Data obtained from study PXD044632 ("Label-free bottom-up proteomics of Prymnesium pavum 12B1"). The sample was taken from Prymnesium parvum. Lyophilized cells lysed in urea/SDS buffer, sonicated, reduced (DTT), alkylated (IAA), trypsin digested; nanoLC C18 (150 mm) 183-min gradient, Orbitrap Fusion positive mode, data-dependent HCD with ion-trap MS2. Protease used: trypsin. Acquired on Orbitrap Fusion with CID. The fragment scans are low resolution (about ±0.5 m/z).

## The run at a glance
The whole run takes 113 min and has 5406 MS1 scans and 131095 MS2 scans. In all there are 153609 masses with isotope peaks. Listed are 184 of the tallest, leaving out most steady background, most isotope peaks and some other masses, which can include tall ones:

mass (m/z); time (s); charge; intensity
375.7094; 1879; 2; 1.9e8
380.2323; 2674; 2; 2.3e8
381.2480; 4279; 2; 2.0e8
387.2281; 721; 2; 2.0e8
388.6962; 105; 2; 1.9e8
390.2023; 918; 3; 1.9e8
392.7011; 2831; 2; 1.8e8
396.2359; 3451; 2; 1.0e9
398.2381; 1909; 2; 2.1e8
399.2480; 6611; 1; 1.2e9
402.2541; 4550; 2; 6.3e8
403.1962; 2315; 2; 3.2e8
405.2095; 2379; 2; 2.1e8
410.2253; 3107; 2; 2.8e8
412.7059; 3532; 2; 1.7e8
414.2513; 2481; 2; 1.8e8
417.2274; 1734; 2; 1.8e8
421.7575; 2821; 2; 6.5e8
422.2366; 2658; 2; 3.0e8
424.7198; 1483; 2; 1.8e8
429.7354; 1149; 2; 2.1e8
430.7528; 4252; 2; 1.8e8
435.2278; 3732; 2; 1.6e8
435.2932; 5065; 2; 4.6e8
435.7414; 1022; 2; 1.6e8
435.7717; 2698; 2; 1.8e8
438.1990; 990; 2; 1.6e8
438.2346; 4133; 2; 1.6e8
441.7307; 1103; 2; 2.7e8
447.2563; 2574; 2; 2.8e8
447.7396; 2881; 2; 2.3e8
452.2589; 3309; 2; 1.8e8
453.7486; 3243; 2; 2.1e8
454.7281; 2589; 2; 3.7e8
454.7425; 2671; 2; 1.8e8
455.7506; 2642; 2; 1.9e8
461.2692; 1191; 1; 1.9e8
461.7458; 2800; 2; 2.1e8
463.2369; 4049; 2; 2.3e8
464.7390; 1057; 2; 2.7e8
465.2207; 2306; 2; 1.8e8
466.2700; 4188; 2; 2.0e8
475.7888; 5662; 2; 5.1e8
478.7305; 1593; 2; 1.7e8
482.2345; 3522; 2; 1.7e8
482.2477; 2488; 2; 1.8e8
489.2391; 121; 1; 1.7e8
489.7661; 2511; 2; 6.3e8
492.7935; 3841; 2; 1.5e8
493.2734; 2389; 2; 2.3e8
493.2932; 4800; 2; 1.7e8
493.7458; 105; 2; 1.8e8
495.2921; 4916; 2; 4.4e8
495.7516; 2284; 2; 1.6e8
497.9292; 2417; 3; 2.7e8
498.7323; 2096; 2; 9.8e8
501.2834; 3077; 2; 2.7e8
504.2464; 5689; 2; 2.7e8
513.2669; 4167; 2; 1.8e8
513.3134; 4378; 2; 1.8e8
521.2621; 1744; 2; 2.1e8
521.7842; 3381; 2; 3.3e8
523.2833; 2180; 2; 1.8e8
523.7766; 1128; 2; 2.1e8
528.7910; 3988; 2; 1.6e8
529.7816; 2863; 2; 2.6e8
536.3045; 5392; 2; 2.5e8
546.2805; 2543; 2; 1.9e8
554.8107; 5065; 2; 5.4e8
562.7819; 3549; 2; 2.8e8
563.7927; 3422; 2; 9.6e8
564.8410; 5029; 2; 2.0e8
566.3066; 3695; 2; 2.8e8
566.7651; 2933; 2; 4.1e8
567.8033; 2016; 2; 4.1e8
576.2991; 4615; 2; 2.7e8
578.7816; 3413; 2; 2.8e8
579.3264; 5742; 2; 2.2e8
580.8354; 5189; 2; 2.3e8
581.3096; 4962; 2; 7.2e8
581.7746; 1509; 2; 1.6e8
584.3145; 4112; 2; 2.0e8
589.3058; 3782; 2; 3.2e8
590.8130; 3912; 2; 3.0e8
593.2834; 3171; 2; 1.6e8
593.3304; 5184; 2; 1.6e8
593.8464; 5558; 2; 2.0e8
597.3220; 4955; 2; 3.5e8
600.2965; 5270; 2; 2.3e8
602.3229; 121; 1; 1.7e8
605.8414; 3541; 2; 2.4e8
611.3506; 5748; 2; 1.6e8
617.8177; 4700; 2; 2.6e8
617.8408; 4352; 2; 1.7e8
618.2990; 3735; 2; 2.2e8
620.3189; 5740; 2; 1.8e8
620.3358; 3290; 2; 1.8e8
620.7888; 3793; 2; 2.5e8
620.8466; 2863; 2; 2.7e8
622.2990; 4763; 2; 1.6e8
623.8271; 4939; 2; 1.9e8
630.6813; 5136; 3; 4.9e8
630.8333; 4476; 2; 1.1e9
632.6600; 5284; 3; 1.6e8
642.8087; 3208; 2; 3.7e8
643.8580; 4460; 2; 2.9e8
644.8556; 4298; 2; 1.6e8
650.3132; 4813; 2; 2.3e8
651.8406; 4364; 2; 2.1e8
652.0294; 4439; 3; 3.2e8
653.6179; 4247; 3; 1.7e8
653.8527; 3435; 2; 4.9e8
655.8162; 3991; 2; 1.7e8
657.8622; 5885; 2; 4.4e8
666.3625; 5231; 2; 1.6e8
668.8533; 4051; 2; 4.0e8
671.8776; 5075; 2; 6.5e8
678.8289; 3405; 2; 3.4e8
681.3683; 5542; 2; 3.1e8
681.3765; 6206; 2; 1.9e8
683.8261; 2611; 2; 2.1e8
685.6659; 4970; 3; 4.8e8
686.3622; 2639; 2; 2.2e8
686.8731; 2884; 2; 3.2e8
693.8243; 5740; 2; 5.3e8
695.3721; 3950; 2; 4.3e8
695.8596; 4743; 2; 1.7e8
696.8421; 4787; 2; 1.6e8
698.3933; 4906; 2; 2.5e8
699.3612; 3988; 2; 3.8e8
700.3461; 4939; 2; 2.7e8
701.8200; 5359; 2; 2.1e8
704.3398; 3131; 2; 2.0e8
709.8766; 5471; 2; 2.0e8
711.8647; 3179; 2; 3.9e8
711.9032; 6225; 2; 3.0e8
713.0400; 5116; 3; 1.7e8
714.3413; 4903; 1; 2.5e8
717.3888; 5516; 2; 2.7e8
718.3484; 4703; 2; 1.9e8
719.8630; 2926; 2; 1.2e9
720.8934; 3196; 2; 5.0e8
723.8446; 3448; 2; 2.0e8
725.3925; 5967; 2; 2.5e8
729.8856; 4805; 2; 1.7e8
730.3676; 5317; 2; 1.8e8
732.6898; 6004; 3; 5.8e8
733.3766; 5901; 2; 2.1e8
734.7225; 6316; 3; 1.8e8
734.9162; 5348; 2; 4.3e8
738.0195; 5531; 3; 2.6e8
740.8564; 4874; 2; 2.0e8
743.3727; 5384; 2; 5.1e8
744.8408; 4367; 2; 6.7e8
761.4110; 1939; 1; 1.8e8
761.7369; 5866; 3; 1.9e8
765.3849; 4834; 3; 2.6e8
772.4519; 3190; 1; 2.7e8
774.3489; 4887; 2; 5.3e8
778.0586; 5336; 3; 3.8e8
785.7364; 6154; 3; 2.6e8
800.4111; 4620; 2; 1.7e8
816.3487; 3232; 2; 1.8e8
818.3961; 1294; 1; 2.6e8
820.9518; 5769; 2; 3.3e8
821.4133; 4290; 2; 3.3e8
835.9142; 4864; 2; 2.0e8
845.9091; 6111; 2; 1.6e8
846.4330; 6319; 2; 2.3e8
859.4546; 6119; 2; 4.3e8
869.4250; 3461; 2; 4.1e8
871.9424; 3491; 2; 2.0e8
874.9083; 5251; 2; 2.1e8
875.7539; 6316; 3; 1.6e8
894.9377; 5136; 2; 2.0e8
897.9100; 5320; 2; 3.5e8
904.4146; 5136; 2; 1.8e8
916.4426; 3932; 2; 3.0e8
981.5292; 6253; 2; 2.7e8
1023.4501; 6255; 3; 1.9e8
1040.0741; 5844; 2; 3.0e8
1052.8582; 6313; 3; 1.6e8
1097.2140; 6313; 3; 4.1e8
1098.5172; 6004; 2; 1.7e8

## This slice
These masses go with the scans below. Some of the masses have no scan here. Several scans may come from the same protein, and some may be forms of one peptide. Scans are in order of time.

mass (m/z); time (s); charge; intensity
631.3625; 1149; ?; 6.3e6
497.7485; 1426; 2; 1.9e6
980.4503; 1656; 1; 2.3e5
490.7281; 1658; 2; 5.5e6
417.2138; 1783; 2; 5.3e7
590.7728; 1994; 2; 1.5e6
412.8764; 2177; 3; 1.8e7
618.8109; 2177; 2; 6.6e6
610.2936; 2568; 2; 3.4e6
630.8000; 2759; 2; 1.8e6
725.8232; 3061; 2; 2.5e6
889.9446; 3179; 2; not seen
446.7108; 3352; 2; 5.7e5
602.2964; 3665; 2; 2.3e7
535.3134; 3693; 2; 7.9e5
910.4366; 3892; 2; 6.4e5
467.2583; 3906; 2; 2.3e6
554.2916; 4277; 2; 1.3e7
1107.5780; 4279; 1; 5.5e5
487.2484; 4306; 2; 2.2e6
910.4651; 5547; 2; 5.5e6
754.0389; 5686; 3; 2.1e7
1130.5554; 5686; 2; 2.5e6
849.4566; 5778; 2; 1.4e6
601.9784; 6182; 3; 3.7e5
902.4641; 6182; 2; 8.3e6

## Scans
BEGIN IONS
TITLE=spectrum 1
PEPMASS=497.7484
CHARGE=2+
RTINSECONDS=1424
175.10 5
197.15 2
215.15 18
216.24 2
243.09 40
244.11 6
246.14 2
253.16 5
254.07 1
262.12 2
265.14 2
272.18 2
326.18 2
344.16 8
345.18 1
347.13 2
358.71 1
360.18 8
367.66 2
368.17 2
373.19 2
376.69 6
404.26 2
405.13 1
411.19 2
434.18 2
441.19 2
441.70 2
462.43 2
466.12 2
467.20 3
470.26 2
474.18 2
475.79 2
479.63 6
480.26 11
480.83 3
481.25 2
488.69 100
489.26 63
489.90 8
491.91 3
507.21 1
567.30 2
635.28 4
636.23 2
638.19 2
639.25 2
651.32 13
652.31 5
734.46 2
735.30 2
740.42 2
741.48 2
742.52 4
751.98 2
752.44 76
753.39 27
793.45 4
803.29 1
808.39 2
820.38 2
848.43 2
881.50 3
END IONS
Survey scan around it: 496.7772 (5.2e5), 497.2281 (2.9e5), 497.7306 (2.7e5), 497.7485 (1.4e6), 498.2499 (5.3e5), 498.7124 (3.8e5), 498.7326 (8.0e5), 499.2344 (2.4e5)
Annotation: 175.10 [y1] | 215.15 [a2] | 243.09 [b2] | 246.14 [y2] | 344.16 [b3] | 360.18 [y3] | 376.69 [y6(2+)] | 488.69 [p-H2O(2+)] | 635.28 [b5] | 636.23 [b5 M+1] | 651.32 [y5] | 652.31 [y5 M+1] | 734.46 [y6-H2O] | 752.44 [y6] | 753.39 [y6 M+1] | 881.50 [y7]
Proposed peptide: LETYQNAR (0.99)
From: PRP1 splicing factor N-terminal domain-containing protein (AB1Y20_001485, A0AB34K8T4)

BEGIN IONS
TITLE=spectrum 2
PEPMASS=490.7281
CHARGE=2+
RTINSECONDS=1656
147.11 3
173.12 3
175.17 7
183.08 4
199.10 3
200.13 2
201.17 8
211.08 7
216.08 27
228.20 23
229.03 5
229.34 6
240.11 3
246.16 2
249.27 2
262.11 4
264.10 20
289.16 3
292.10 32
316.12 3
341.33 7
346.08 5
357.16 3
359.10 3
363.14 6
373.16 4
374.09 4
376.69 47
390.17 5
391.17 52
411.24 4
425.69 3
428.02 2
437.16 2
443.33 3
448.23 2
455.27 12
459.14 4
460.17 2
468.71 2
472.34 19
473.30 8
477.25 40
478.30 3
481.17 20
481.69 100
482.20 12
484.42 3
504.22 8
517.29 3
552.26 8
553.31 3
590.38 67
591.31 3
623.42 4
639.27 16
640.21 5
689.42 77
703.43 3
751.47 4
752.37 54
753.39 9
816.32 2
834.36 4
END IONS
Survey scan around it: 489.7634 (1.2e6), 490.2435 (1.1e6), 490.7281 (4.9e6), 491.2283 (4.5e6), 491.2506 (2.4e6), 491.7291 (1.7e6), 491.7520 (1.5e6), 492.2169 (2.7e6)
Annotation: 147.11 [y1] | 262.11 [y2] | 264.10 [a2] | 292.10 [b2] | 363.14 [a3] | 390.17 [y3] | 391.17 [b3] | 477.25 [y4] | 478.30 [y4 M+1] | 481.69 [p-H2O(2+)] | 504.22 [b4] | 590.38 [y5] | 591.31 [b5] | 689.42 [y6] | 816.32 [b7-H2O] | 834.36 [b7]
Proposed peptide: C(cam)MVISQDK (0.99)
From: S1 motif domain-containing protein (AB1Y20_011574, A0AB34IJT1)

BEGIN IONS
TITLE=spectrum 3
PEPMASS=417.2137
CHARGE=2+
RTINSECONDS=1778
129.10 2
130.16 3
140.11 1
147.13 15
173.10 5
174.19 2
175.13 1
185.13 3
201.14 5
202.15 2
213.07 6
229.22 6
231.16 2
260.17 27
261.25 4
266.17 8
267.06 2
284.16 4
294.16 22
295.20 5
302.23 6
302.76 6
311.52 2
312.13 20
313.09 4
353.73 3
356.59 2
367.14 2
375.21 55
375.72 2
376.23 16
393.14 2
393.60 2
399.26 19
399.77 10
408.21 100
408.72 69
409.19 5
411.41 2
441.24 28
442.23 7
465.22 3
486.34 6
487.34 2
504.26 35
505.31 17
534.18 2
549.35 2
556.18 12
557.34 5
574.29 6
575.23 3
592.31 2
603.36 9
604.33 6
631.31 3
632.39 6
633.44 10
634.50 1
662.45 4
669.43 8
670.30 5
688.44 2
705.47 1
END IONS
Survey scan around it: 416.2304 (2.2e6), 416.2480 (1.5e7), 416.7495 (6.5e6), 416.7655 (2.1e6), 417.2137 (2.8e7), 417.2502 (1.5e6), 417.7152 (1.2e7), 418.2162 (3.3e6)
Annotation: 130.16 [y1-NH3] | 147.13 [y1] | 173.10 [a2] | 201.14 [b2] | 260.17 [y2] | 302.23 [a3] | 312.13 [b3-H2O] | 375.21 [y3] | 408.21 [p-H2O(2+)] | 441.24 [b4-H2O] | 442.23 [b4-H2O M+1] | 486.34 [y4-H2O] | 504.26 [y4] | 556.18 [b5-H2O] | 557.34 [b5-H2O M+1] | 574.29 [b5] | 575.23 [b5 M+1] | 633.44 [y5] | 634.50 [y5 M+1]
Proposed peptide: LSEEDLK (0.75); else ELSEDLK (0.10)
From: tyrosine--tRNA ligase (AB1Y20_013694, A0AB34IGG9), if the peptide is right

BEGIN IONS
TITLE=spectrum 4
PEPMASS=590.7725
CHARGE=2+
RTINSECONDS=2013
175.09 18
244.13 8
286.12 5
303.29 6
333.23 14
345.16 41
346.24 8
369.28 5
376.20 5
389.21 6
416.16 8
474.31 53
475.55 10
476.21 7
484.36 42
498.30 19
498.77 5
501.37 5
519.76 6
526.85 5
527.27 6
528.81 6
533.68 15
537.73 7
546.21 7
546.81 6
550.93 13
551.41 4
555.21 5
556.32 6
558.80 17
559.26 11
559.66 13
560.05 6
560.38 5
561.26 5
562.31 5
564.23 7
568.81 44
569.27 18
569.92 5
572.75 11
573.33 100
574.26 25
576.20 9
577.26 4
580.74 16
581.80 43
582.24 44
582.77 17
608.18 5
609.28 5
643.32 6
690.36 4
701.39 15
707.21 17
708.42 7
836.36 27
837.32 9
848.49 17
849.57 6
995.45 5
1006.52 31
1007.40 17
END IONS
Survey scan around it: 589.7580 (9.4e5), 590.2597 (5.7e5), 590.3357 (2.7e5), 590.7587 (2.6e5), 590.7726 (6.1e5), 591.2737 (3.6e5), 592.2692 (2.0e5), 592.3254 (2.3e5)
Annotation: 175.09 [y1] | 333.23 [b4] | 345.16 [y3] | 474.31 [y4] | 498.30 [y8(2+)] | 533.68 [y9(2+)] | 556.32 [y5-NH3] | 573.33 [y5] | 574.26 [y5 M+1] | 582.24 [p-H2O(2+)] | 608.18 [b6] | 690.36 [b7-NH3] | 701.39 [y6] | 707.21 [b7] | 836.36 [b8] | 837.32 [b8 M+1] | 848.49 [y7] | 849.57 [y7 M+1] | 995.45 [y8] | 1006.52 [b10] | 1007.40 [b10 M+1]
Proposed peptide: GGAM(ox)M(ox)QVEGLR (0.99)
From: S1 motif domain-containing protein (AB1Y20_011574, A0AB34IJT1)

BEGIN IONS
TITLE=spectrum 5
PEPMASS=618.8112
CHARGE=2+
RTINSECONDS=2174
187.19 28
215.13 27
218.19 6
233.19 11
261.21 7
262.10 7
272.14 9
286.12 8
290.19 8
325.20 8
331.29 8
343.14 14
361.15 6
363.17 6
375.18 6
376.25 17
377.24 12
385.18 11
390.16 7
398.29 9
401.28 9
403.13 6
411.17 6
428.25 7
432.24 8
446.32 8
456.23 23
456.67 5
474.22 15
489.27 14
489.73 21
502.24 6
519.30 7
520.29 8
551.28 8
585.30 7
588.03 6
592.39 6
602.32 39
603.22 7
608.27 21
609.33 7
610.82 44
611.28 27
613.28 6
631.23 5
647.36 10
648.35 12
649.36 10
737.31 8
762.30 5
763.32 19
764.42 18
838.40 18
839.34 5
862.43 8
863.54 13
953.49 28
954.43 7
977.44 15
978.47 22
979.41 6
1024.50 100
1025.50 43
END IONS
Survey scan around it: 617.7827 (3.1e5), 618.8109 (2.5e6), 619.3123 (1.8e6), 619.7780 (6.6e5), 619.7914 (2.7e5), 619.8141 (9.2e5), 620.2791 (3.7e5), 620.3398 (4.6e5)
Annotation: 233.19 [a2] | 261.21 [b2] | 262.10 [y2] | 376.25 [b3] | 390.16 [y3] | 502.24 [y4-NH3] | 519.30 [y4] | 647.36 [y5] | 762.30 [y6]
Proposed peptide: FLDVDKEQSR (0.90)
From: S1 motif domain-containing protein (AB1Y20_011574, A0AB34IJT1)

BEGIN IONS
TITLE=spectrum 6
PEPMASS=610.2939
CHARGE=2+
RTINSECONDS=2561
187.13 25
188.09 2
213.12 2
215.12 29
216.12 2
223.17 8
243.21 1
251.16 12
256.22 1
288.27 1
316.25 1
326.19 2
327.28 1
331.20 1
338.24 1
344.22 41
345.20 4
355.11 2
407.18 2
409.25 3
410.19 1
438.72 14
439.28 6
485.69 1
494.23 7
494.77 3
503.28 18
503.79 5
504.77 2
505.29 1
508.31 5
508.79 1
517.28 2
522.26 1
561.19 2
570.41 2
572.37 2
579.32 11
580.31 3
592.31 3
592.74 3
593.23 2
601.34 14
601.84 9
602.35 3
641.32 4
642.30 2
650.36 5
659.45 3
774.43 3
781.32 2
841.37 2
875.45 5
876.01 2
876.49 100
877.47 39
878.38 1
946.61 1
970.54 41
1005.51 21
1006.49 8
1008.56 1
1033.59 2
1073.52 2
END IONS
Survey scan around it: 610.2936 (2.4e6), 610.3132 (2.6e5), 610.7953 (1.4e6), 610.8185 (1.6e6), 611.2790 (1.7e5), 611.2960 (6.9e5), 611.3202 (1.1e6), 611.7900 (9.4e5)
Annotation: 187.13 [a2] | 215.12 [b2] | 326.19 [b3-H2O] | 344.22 [b3] | 438.72 [y8(2+)] | 494.23 [y9-H2O(2+)] | 503.28 [y9(2+)] | 522.26 [y4] | 570.41 [b5] | 579.32 [y5] | 580.31 [y5 M+1] | 601.34 [p-H2O(2+)] | 641.32 [b6] | 642.30 [b6 M+1] | 650.36 [y6] | 876.49 [y8] | 877.47 [y8 M+1] | 1005.51 [y9] | 1006.49 [y9 M+1] | 1073.52 [b10]
Proposed peptide: TLEPEAGDM(ox)IK (0.99)
From: S1 motif domain-containing protein (AB1Y20_011574, A0AB34IJT1)

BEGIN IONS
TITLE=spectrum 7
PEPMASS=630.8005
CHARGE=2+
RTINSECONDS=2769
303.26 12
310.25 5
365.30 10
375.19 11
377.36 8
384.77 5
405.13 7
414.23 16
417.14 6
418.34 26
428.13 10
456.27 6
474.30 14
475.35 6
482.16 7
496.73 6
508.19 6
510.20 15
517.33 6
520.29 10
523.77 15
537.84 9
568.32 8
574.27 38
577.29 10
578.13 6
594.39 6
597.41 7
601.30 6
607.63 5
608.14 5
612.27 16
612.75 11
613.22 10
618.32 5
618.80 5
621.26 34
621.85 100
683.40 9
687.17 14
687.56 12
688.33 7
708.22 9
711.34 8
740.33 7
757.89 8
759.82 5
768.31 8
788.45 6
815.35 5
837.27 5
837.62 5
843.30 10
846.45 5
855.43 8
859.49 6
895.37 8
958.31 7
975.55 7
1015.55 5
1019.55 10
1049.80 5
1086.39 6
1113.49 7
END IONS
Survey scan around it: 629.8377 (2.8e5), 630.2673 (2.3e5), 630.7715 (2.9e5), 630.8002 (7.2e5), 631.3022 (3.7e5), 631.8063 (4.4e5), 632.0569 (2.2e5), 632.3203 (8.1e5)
Annotation: 303.26 [y2] | 418.34 [y3] | 428.13 [b4-H2O] | 517.33 [y4] | 537.84 [y9(2+)] | 574.27 [y5 or b5] | 621.85 [p-H2O(2+)] | 687.17 [b6 or y6] | 843.30 [b8] | 975.55 [y8] | 1086.39 [b10]
Proposed peptide: ADVC(cam)QLGVDQR (0.99)
From: tyrosine--tRNA ligase (AB1Y20_013694, A0AB34IGG9)

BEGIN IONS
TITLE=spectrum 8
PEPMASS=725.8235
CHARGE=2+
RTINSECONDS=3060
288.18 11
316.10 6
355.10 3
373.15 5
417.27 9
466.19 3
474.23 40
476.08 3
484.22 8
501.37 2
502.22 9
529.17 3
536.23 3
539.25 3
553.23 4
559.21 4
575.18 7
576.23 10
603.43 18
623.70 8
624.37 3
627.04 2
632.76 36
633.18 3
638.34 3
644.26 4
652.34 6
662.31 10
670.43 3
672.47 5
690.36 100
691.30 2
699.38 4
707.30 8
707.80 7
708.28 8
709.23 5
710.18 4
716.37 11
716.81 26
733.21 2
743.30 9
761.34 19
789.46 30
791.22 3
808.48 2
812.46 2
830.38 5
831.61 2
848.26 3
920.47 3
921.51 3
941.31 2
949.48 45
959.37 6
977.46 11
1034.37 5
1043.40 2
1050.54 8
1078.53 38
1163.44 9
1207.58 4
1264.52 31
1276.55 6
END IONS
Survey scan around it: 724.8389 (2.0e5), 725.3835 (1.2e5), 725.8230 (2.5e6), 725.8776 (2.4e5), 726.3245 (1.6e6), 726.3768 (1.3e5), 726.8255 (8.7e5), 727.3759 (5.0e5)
Annotation: 288.18 [y2] | 355.10 [b4-H2O] | 373.15 [b4] | 417.27 [y3] | 474.23 [y4] | 484.22 [b5-H2O] | 502.22 [b5] | 603.43 [y5] | 632.76 [y11(2+)] | 644.26 [b6-H2O] | 662.31 [b6] | 690.36 [y6] | 691.30 [y6 M+1] | 716.81 [p-H2O(2+)] | 743.30 [b7-H2O] | 761.34 [b7] | 789.46 [y7] | 830.38 [b8-H2O] | 848.26 [b8] | 949.48 [y8] | 959.37 [b9-H2O] | 977.46 [b9] | 1034.37 [b10] | 1078.53 [y9] | 1163.44 [b11] | 1207.58 [y10] | 1264.52 [y11] | 1276.55 [b12]
Proposed peptide: SVGEEC(cam)VSEGELR (0.99)
From: tyrosine--tRNA ligase (AB1Y20_013694, A0AB34IGG9)

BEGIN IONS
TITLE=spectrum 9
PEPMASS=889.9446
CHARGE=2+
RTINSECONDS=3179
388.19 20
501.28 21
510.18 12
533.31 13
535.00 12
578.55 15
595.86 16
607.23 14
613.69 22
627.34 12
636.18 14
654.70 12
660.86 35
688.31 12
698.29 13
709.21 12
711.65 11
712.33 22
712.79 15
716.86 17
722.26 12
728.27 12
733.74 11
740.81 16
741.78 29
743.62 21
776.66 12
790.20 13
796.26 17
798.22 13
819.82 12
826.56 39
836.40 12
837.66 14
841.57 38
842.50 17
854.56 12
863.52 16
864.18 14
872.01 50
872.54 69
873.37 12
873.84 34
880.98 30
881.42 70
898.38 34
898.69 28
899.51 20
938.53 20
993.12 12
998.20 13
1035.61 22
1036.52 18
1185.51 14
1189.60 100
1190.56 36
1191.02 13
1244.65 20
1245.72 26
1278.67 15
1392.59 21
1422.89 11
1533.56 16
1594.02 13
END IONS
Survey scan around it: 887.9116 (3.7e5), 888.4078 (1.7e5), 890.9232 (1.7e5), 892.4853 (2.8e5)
Annotation: 388.19 [y4] | 501.28 [y5] | 841.57 [y8] | 842.50 [y8 M+1] | 863.52 [b9-H2O] | 880.98 [p-H2O(2+)] | 898.38 [y9] | 938.53 [b10] | 1035.61 [y10 or b11] | 1189.60 [y12] | 1190.56 [y12 M+1] | 1278.67 [b13] | 1533.56 [b16]
Proposed peptide: SVTSTNPGHGPGWIAAAR (0.90)
From: PRP1 splicing factor N-terminal domain-containing protein (AB1Y20_001485, A0AB34K8T4)

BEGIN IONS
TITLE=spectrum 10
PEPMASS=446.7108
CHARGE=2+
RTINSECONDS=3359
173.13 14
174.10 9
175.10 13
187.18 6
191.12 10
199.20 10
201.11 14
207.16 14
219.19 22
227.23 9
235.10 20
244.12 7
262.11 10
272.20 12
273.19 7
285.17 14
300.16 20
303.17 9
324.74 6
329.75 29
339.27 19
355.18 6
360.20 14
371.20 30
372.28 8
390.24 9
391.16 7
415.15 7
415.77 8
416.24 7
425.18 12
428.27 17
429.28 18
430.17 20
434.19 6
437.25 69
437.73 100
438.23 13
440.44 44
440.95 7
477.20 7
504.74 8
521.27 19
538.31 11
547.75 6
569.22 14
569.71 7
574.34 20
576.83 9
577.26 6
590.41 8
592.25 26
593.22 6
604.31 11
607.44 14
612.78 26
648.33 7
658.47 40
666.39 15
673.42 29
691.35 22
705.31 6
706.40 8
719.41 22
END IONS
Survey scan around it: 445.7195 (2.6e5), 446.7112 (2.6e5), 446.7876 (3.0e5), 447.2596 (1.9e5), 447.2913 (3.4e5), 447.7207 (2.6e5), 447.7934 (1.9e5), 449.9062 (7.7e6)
Annotation: 175.10 [y1] | 285.17 [y2-H2O] | 303.17 [y2] | 360.20 [y6(2+)] | 390.24 [b3] | 437.73 [p-H2O(2+)] | 477.20 [b4] | 590.41 [b5] | 604.31 [y5] | 719.41 [y6]
Proposed peptide: (ac)-MDTSLQR (0.98)
From: tyrosine--tRNA ligase (AB1Y20_013694, A0AB34IGG9)

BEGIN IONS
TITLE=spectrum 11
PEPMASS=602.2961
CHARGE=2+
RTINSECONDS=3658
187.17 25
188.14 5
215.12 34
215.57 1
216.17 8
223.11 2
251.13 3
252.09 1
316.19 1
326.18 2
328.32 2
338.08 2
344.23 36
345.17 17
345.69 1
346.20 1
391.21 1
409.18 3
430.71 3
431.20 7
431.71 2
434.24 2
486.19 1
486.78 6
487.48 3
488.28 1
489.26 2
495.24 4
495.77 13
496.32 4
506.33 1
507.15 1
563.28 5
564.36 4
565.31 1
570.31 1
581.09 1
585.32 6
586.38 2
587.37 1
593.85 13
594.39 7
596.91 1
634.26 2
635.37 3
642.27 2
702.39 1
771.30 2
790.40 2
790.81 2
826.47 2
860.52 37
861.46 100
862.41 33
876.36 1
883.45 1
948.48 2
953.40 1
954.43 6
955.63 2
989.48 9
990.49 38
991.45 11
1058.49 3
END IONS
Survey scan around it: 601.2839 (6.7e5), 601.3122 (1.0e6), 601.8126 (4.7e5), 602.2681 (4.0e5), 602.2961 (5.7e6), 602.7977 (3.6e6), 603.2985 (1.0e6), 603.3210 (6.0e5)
Relative to scan 6, the neutral mass is about 16.00 Da lighter. Shared peaks include scan 6's b2, b3 and b5. Moved by the same mass, divided by the ion's charge: that scan's y4 to 506.33, y5 to 563.28, y8 to 860.52, y8(2+) to 430.71, y9 to 989.48.
Annotation: 187.17 [a2] | 215.12 [b2] | 344.23 [b3] | 391.21 [y3] | 430.71 [y8(2+)] | 489.26 [y4-NH3] | 495.24 [y9(2+)] | 506.33 [y4] | 563.28 [y5] | 570.31 [b5] | 860.52 [y8] | 989.48 [y9]
Proposed peptide: TLEPEAGDMIK (0.99)
From: S1 motif domain-containing protein (AB1Y20_011574, A0AB34IJT1)

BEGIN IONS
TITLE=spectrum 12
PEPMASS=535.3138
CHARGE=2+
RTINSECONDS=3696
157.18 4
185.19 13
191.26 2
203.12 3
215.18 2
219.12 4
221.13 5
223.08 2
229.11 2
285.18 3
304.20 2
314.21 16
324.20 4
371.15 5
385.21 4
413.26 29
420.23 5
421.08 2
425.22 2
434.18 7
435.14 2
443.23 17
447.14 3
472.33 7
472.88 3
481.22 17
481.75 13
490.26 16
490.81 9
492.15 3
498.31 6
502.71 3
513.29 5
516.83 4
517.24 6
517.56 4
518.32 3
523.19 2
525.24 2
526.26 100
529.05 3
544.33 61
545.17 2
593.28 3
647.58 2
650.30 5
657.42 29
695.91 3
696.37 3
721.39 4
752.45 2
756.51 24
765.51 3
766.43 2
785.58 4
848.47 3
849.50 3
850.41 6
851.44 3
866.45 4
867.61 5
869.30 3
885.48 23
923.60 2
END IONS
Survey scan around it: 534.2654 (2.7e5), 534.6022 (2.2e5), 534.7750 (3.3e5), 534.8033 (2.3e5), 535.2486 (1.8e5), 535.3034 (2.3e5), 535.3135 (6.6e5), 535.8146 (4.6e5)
Annotation: 157.18 [a2] | 185.19 [b2] | 314.21 [b3] | 385.21 [a4] | 413.26 [b4] | 443.23 [y8(2+)] | 490.81 [y9-H2O(2+)] | 498.31 [a5] | 544.33 [y5] | 545.17 [y5 M+1] | 657.42 [y6] | 756.51 [y7] | 867.61 [y8-H2O] | 885.48 [y8] | 923.60 [b9]
Proposed peptide: ALEVIPNSVK (0.99)
From: PRP1 splicing factor N-terminal domain-containing protein (AB1Y20_001485, A0AB34K8T4)

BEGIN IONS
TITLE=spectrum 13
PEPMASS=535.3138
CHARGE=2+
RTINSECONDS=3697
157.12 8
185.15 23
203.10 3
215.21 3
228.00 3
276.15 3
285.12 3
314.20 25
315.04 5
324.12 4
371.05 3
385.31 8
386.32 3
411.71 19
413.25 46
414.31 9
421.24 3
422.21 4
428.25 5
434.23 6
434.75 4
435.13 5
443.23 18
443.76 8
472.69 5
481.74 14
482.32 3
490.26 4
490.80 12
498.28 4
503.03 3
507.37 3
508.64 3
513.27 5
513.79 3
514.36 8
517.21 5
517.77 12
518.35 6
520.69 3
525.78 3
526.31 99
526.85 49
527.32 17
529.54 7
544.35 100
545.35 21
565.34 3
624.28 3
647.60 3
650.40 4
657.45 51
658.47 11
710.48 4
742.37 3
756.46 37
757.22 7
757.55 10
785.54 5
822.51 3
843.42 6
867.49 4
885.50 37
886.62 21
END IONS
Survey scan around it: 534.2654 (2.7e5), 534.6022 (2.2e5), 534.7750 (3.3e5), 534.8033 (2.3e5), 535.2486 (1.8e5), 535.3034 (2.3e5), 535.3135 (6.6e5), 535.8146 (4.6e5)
The same precursor as scan 12 and at about the same time. Shared peaks include that scan's b2, b3, b4, y5, y6, y7, y8 and y8(2+).
Annotation: 157.12 [a2] | 185.15 [b2] | 314.20 [b3] | 385.31 [a4] | 413.25 [b4] | 414.31 [b4 M+1] | 443.23 [y8(2+)] | 490.80 [y9-H2O(2+)] | 544.35 [y5] | 545.35 [y5 M+1] | 657.45 [y6] | 658.47 [y6 M+1] | 756.46 [y7] | 867.49 [y8-H2O] | 885.50 [y8] | 886.62 [y8 M+1]
Proposed peptide: ALEVIPNSVK (0.90)
From: PRP1 splicing factor N-terminal domain-containing protein (AB1Y20_001485, A0AB34K8T4)

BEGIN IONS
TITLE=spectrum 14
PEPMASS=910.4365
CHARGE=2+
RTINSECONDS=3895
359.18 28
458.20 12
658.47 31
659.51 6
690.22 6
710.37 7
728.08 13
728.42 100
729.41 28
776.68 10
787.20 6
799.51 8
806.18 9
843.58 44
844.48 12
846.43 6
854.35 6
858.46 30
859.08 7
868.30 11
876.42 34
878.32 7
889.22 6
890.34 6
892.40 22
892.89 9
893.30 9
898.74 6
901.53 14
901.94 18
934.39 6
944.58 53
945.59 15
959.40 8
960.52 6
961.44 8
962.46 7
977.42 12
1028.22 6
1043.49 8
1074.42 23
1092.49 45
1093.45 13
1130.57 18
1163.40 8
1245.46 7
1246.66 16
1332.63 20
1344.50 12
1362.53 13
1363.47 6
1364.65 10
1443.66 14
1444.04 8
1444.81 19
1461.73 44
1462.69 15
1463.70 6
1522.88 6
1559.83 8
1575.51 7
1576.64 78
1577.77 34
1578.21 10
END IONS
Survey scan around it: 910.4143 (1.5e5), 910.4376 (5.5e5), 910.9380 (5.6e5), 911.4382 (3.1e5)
Annotation: 359.18 [y3] | 458.20 [y4] | 658.47 [y6] | 659.51 [y6 M+1] | 690.22 [b6] | 843.58 [y8] | 844.48 [y8 M+1] | 858.46 [b8-H2O] | 876.42 [b8] | 901.53 [p-H2O(2+)] | 944.58 [y9] | 945.59 [y9 M+1] | 959.40 [b9-H2O] | 977.42 [b9] | 1043.49 [y10] | 1130.57 [y11] | 1246.66 [b12-NH3] | 1332.63 [y13] | 1344.50 [b13-H2O] | 1362.53 [b13] | 1363.47 [b13 M+1] | 1443.66 [b14-H2O] | 1444.81 [b14-NH3] | 1461.73 [b14] | 1462.69 [b14 M+1] | 1559.83 [b15-NH3] | 1576.64 [b15] | 1577.77 [b15 M+1]
Proposed peptide: LDQMSDSVTGQTVVDPK (0.99)
From: PRP1 splicing factor N-terminal domain-containing protein (AB1Y20_001485, A0AB34K8T4)

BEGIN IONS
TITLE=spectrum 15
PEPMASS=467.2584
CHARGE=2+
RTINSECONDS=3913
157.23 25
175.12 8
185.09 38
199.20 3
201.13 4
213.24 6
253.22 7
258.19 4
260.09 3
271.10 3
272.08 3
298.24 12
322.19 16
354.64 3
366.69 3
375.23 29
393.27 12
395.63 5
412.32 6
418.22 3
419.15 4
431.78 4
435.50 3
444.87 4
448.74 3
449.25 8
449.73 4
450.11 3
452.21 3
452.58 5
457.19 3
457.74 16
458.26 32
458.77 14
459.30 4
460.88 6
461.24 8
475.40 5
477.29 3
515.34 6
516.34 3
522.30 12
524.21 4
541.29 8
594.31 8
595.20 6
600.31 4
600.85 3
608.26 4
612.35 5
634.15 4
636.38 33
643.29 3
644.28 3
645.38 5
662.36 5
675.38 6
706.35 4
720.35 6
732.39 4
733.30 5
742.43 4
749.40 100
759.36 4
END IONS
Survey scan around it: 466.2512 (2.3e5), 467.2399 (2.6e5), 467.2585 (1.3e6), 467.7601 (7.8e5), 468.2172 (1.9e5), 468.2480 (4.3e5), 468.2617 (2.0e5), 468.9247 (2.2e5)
Annotation: 157.23 [a2] | 175.12 [y1] | 185.09 [b2] | 298.24 [b3] | 322.19 [y2] | 375.23 [y3-H2O or y6(2+)] | 393.27 [y3] | 412.32 [b4] | 458.26 [p-H2O(2+)] | 522.30 [y4] | 541.29 [b5] | 594.31 [b6-H2O] | 612.35 [b6] | 636.38 [y5] | 732.39 [y6-NH3] | 742.43 [b7-NH3] | 749.40 [y6] | 759.36 [b7]
Proposed peptide: AILNEAFR (0.99)
From: PRP1 splicing factor N-terminal domain-containing protein (AB1Y20_001485, A0AB34K8T4)

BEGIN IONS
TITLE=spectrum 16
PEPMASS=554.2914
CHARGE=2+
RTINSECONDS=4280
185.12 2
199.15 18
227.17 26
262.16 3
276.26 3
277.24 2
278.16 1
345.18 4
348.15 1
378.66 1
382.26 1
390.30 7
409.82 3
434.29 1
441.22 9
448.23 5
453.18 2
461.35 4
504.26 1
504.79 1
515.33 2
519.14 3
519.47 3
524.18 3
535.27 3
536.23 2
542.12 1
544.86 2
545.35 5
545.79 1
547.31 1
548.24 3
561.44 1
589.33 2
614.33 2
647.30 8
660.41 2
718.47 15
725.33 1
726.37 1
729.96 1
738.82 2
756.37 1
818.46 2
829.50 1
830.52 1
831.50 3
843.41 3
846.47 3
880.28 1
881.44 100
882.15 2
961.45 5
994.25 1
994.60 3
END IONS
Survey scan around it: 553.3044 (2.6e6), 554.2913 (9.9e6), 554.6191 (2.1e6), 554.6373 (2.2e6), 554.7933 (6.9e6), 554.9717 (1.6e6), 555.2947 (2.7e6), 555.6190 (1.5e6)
Annotation: 199.15 [a2] | 227.17 [b2] | 262.16 [y2] | 390.30 [b3] | 441.22 [y7(2+)] | 448.23 [y3] | 461.35 [b4] | 519.14 [y4] | 545.35 [p-H2O(2+)] | 647.30 [y5] | 660.41 [b6] | 718.47 [y6] | 818.46 [a7] | 846.47 [b7] | 881.44 [y7] | 961.45 [b8] | 994.60 [y8]
Proposed peptide: ILYAQAWDK (0.99)
From: S1 motif domain-containing protein (AB1Y20_011574, A0AB34IJT1)

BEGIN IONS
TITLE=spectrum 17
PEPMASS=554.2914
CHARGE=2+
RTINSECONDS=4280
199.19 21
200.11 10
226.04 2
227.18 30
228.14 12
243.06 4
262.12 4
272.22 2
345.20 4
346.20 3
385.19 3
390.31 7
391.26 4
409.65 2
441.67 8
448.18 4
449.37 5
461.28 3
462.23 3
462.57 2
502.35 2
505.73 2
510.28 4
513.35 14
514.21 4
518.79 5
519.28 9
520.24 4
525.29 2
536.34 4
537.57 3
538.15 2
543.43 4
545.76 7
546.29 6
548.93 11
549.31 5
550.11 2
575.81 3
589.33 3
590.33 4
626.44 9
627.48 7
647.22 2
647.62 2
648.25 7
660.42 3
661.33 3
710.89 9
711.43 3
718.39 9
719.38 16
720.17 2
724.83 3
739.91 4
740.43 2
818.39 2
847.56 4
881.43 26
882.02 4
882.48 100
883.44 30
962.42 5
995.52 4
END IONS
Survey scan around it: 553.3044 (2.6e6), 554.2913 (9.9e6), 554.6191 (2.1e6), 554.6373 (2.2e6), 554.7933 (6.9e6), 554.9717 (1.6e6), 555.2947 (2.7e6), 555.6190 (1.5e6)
Same precursor as scan 16 and at about the same time. The peaks in common include that scan's b4, b6, y2, y3, y4, y6, y7 and y7(2+).
Annotation: 199.19 [a2] | 227.18 [b2] | 262.12 [y2] | 390.31 [b3] | 441.67 [y7(2+)] | 448.18 [y3] | 461.28 [b4] | 502.35 [y4-NH3] | 519.28 [y4] | 589.33 [b5] | 660.42 [b6] | 718.39 [y6] | 881.43 [y7]
Proposed peptide: ILYAQAWDK (0.99)
From: S1 motif domain-containing protein (AB1Y20_011574, A0AB34IJT1)

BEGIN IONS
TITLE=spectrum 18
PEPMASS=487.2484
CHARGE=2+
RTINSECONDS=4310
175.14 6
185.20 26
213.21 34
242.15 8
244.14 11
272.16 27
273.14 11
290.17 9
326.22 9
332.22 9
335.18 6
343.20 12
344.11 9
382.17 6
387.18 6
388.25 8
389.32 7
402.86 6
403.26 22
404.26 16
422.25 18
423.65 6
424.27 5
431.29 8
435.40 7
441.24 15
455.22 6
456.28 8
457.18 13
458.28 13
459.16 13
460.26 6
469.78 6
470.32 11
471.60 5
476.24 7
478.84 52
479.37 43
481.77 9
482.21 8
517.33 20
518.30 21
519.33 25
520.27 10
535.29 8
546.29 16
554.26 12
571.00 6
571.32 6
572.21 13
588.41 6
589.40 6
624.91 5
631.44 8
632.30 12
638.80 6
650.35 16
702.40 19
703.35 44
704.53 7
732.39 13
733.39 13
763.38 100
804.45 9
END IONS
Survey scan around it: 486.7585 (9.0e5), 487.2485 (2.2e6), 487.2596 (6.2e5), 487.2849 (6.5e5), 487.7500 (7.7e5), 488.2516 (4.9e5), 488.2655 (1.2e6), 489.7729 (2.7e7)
Annotation: 175.14 [y1] | 244.14 [a3] | 272.16 [b3] | 290.17 [y2] | 387.18 [b4] | 403.26 [y3] | 571.32 [b6] | 702.40 [y6]
Proposed peptide: DGVDAILDR (0.99)
From: tyrosine--tRNA ligase (AB1Y20_013694, A0AB34IGG9)

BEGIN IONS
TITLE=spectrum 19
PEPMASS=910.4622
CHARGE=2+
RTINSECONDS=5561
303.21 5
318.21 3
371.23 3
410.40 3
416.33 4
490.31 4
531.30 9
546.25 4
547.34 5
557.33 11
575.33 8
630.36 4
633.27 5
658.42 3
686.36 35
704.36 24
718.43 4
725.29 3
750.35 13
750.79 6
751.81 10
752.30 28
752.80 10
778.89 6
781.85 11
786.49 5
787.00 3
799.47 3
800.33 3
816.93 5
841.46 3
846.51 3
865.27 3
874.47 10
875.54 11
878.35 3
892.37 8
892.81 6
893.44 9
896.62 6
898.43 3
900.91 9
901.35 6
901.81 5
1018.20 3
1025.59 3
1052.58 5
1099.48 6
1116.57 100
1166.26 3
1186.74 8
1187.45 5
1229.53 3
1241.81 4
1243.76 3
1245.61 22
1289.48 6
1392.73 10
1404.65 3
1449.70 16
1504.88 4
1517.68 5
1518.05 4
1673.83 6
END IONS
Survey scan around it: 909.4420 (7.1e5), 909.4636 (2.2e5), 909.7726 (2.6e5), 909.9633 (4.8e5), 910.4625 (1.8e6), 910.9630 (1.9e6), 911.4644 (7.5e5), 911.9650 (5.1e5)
Annotation: 303.21 [y3] | 371.23 [b4] | 416.33 [y4] | 531.30 [y5] | 547.34 [a6] | 557.33 [b6-H2O] | 575.33 [b6] | 630.36 [y6] | 686.36 [b7-H2O] | 704.36 [b7] | 725.29 [y14(2+)] | 781.85 [y15(2+)] | 898.43 [b9-NH3] | 1025.59 [b11-H2O] | 1099.48 [y11-NH3] | 1116.57 [y11] | 1245.61 [y12] | 1289.48 [b13] | 1392.73 [y13] | 1404.65 [b14] | 1449.70 [y14] | 1517.68 [b15] | 1673.83 [b17]
Proposed peptide: GTVLGFEPNGAM(ox)VDIGVK (0.99)
From: S1 motif domain-containing protein (AB1Y20_011574, A0AB34IJT1)

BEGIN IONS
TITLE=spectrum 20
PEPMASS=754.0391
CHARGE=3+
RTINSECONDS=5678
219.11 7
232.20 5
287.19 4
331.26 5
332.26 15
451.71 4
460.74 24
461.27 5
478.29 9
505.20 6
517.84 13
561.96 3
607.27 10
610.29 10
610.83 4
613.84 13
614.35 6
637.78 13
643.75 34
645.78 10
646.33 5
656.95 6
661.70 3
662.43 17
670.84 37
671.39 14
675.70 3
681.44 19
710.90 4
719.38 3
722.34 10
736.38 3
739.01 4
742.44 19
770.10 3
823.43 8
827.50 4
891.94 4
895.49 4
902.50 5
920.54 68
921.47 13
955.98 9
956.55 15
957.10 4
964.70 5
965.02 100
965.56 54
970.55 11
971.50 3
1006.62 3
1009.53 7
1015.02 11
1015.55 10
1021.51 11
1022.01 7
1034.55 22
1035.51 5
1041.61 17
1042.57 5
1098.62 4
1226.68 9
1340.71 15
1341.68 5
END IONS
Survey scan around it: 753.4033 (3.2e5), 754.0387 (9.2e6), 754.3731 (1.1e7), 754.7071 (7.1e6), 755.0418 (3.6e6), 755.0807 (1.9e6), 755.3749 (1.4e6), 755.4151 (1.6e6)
Annotation: 219.11 [b2] | 232.20 [y2] | 331.26 [y3] | 332.26 [b3] | 460.74 [y8(2+)] | 478.29 [y4] | 517.84 [y9(2+)] | 607.27 [y5] | 610.29 [y11(2+)] | 613.84 [b12(2+)] | 643.75 [y18(3+)] | 645.78 [y12(2+)] | 670.84 [b13(2+)] | 681.44 [y19(3+)] | 719.38 [b14(2+)] | 722.34 [y6] | 770.10 [b15(2+)] | 823.43 [y7] | 827.50 [b16(2+)] | 891.94 [b17(2+)] | 902.50 [y8-H2O] | 920.54 [y8] | 921.47 [y8 M+1] | 955.98 [y18-H2O(2+)] | 965.02 [y18(2+)] | 970.55 [b9] | 971.50 [b9 M+1] | 1015.02 [b19(2+)] | 1021.51 [y19(2+)] | 1034.55 [y9] | 1035.51 [y9 M+1] | 1041.61 [b10] | 1042.57 [b10 M+1] | 1098.62 [b11] | 1226.68 [b12] | 1340.71 [b13] | 1341.68 [b13 M+1]
Proposed peptide: AFLPGSHFLAGQNPTDEFVGR (0.99)
From: S1 motif domain-containing protein (AB1Y20_011574, A0AB34IJT1)

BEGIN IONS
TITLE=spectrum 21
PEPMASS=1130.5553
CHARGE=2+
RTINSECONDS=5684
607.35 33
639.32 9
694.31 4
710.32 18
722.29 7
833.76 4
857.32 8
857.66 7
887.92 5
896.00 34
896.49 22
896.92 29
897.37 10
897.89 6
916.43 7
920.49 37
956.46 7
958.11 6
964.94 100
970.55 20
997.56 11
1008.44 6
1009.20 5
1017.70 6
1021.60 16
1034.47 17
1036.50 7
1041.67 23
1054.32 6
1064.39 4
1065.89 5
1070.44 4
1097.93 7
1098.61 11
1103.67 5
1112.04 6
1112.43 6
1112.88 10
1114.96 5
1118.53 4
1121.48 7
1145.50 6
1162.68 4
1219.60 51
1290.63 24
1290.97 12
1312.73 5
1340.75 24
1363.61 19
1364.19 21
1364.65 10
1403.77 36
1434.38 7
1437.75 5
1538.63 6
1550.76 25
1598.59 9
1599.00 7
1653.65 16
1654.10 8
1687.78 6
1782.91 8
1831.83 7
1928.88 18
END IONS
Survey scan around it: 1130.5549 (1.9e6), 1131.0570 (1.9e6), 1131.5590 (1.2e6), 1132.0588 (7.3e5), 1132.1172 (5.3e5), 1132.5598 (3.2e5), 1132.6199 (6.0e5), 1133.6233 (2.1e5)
Same neutral mass as scan 20, at another charge and at about the same time. Shared peaks include scan 20's b11, b13, y5, y6, y8, y9, y18(2+) and y19(2+).
Annotation: 607.35 [y5] | 710.32 [b7] | 722.29 [y6] | 857.32 [b8] | 887.92 [y16(2+)] | 916.43 [y17(2+)] | 920.49 [y8] | 964.94 [y18(2+)] | 970.55 [b9] | 1021.60 [y19(2+)] | 1034.47 [y9] | 1041.67 [b10] | 1098.61 [b11] | 1145.50 [y10-NH3] | 1162.68 [y10] | 1219.60 [y11] | 1290.63 [y12] | 1312.73 [a13] | 1340.75 [b13] | 1403.77 [y13] | 1437.75 [b14] | 1550.76 [y14] | 1687.78 [y15] | 1782.91 [b17] | 1831.83 [y17] | 1928.88 [y18]
Proposed peptide: AFLPGSHFLAGQNPTDEFVGR (0.99)
From: S1 motif domain-containing protein (AB1Y20_011574, A0AB34IJT1)

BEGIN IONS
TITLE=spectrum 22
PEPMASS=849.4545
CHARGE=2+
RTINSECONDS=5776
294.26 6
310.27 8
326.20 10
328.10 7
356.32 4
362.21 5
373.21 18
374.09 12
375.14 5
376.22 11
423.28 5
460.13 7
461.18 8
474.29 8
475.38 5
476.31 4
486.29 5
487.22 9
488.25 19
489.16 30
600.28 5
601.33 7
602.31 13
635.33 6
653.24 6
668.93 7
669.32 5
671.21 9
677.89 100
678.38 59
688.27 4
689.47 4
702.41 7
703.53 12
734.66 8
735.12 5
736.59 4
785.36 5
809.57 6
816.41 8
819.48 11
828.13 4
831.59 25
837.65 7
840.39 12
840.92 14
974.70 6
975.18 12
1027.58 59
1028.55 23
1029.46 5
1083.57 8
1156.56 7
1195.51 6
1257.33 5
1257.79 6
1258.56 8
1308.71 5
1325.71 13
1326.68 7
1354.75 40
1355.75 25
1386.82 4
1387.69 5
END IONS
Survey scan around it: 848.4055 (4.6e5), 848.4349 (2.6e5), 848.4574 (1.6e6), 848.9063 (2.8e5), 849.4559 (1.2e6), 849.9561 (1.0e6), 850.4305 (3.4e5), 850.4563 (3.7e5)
Annotation: 326.20 [b3-H2O] | 373.21 [y4-NH3] | 423.28 [b4-H2O] | 486.29 [y5-NH3] | 653.24 [b6-H2O] | 671.21 [b6] | 677.89 [y12(2+)] | 689.47 [y6] | 840.39 [p-H2O(2+)] | 1027.58 [y9] | 1028.55 [y9 M+1] | 1156.56 [y10] | 1195.51 [b10] | 1257.79 [y11] | 1308.71 [b11] | 1354.75 [y12] | 1355.75 [y12 M+1]
Proposed peptide: ETIPTEPQIWITAAK (0.99)
From: PRP1 splicing factor N-terminal domain-containing protein (AB1Y20_001485, A0AB34K8T4)

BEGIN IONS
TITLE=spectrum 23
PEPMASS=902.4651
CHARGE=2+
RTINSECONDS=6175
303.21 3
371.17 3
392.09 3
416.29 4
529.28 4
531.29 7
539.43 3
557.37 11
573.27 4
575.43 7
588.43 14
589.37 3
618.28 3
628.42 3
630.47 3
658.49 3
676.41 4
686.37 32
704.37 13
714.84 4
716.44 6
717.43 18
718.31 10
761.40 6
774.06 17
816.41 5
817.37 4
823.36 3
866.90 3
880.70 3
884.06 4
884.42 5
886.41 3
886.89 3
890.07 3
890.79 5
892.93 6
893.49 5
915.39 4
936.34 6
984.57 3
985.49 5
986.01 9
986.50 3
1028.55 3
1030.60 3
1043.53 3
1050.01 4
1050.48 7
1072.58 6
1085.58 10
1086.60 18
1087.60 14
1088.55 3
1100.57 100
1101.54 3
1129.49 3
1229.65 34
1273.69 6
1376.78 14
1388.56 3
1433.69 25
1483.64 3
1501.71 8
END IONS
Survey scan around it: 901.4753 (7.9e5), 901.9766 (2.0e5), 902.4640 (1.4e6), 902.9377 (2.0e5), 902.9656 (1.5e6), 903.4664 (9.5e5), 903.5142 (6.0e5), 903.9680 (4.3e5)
Against scan 19, this peptide measures about 15.99 Da lighter. Shared peaks include that scan's b4, b6, b7, y3, y4, y5 and y6. Moved by the same mass: scan 19's b13 to 1273.69, b14 to 1388.56, b15 to 1501.71, y11 to 1100.57, y12 to 1229.65.
Annotation: 303.21 [y3] | 371.17 [b4] | 416.29 [y4] | 531.29 [y5] | 557.37 [b6-H2O] | 575.43 [b6] | 630.47 [y6] | 676.41 [a7] | 686.37 [b7-H2O] | 704.37 [b7] | 717.43 [y14(2+)] | 761.40 [y7] | 774.06 [y15(2+)] | 893.49 [p-H2O(2+)] | 915.39 [b9] | 985.49 [y10-H2O] | 1043.53 [b11] | 1100.57 [y11] | 1101.54 [y11 M+1] | 1229.65 [y12] | 1273.69 [b13] | 1376.78 [y13] | 1388.56 [b14] | 1433.69 [y14] | 1483.64 [b15-H2O] | 1501.71 [b15]
Proposed peptide: GTVLGFEPNGAMVDIGVK (0.99)
From: S1 motif domain-containing protein (AB1Y20_011574, A0AB34IJT1)

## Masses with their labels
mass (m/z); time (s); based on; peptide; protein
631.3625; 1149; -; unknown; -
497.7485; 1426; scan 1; LETYQNAR; PRP1 splicing factor N-terminal domain-containing protein (A0AB34K8T4)
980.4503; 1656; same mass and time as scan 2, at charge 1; C(cam)MVISQDK; S1 motif domain-containing protein (A0AB34IJT1)
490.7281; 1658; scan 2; C(cam)MVISQDK; S1 motif domain-containing protein (A0AB34IJT1)
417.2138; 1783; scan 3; LSEEDLK (uncertain); tyrosine--tRNA ligase (A0AB34IGG9), if the peptide is right
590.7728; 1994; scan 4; GGAM(ox)M(ox)QVEGLR; S1 motif domain-containing protein (A0AB34IJT1)
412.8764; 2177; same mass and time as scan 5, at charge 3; FLDVDKEQSR; S1 motif domain-containing protein (A0AB34IJT1)
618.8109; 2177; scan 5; FLDVDKEQSR; S1 motif domain-containing protein (A0AB34IJT1)
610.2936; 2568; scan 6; TLEPEAGDM(ox)IK; S1 motif domain-containing protein (A0AB34IJT1)
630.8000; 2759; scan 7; ADVC(cam)QLGVDQR; tyrosine--tRNA ligase (A0AB34IGG9)
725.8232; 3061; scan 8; SVGEEC(cam)VSEGELR; tyrosine--tRNA ligase (A0AB34IGG9)
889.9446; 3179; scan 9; SVTSTNPGHGPGWIAAAR; PRP1 splicing factor N-terminal domain-containing protein (A0AB34K8T4)
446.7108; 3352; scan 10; (ac)-MDTSLQR; tyrosine--tRNA ligase (A0AB34IGG9)
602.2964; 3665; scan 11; TLEPEAGDMIK; S1 motif domain-containing protein (A0AB34IJT1)
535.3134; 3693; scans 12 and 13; ALEVIPNSVK; PRP1 splicing factor N-terminal domain-containing protein (A0AB34K8T4)
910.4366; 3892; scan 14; LDQMSDSVTGQTVVDPK; PRP1 splicing factor N-terminal domain-containing protein (A0AB34K8T4)
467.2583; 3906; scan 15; AILNEAFR; PRP1 splicing factor N-terminal domain-containing protein (A0AB34K8T4)
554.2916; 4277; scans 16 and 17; ILYAQAWDK; S1 motif domain-containing protein (A0AB34IJT1)
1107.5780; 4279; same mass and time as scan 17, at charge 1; ILYAQAWDK; S1 motif domain-containing protein (A0AB34IJT1)
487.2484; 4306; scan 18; DGVDAILDR; tyrosine--tRNA ligase (A0AB34IGG9)
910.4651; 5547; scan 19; GTVLGFEPNGAM(ox)VDIGVK; S1 motif domain-containing protein (A0AB34IJT1)
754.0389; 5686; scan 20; AFLPGSHFLAGQNPTDEFVGR; S1 motif domain-containing protein (A0AB34IJT1)
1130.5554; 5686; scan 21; AFLPGSHFLAGQNPTDEFVGR; S1 motif domain-containing protein (A0AB34IJT1)
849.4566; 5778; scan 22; ETIPTEPQIWITAAK; PRP1 splicing factor N-terminal domain-containing protein (A0AB34K8T4)
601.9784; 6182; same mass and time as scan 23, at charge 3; GTVLGFEPNGAMVDIGVK; S1 motif domain-containing protein (A0AB34IJT1)
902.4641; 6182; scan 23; GTVLGFEPNGAMVDIGVK; S1 motif domain-containing protein (A0AB34IJT1)

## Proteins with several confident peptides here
- Scans 1, 9, 12, 13, 14, 15 and 22: 6 peptides of PRP1 splicing factor N-terminal domain-containing protein (AB1Y20_001485, A0AB34K8T4). These scans cover residues 215-231, 260-277, 356-365, 403-410, 418-432 and 589-596 of its 913 residues.
- Scans 2, 4, 5, 6, 11, 16, 17, 19, 20, 21 and 23: 7 peptides of S1 motif domain-containing protein (AB1Y20_011574, A0AB34IJT1). These scans cover residues 108-125, 174-182, 203-234, 240-249, 320-327 and 338-348 of its 418 residues.
- Scans 7, 8, 10 and 18: 4 peptides of tyrosine--tRNA ligase (AB1Y20_013694, A0AB34IGG9). These scans cover residues 1-7, 62-74, 226-236 and 721-729 of its 756 residues. Scan 3 may belong here too.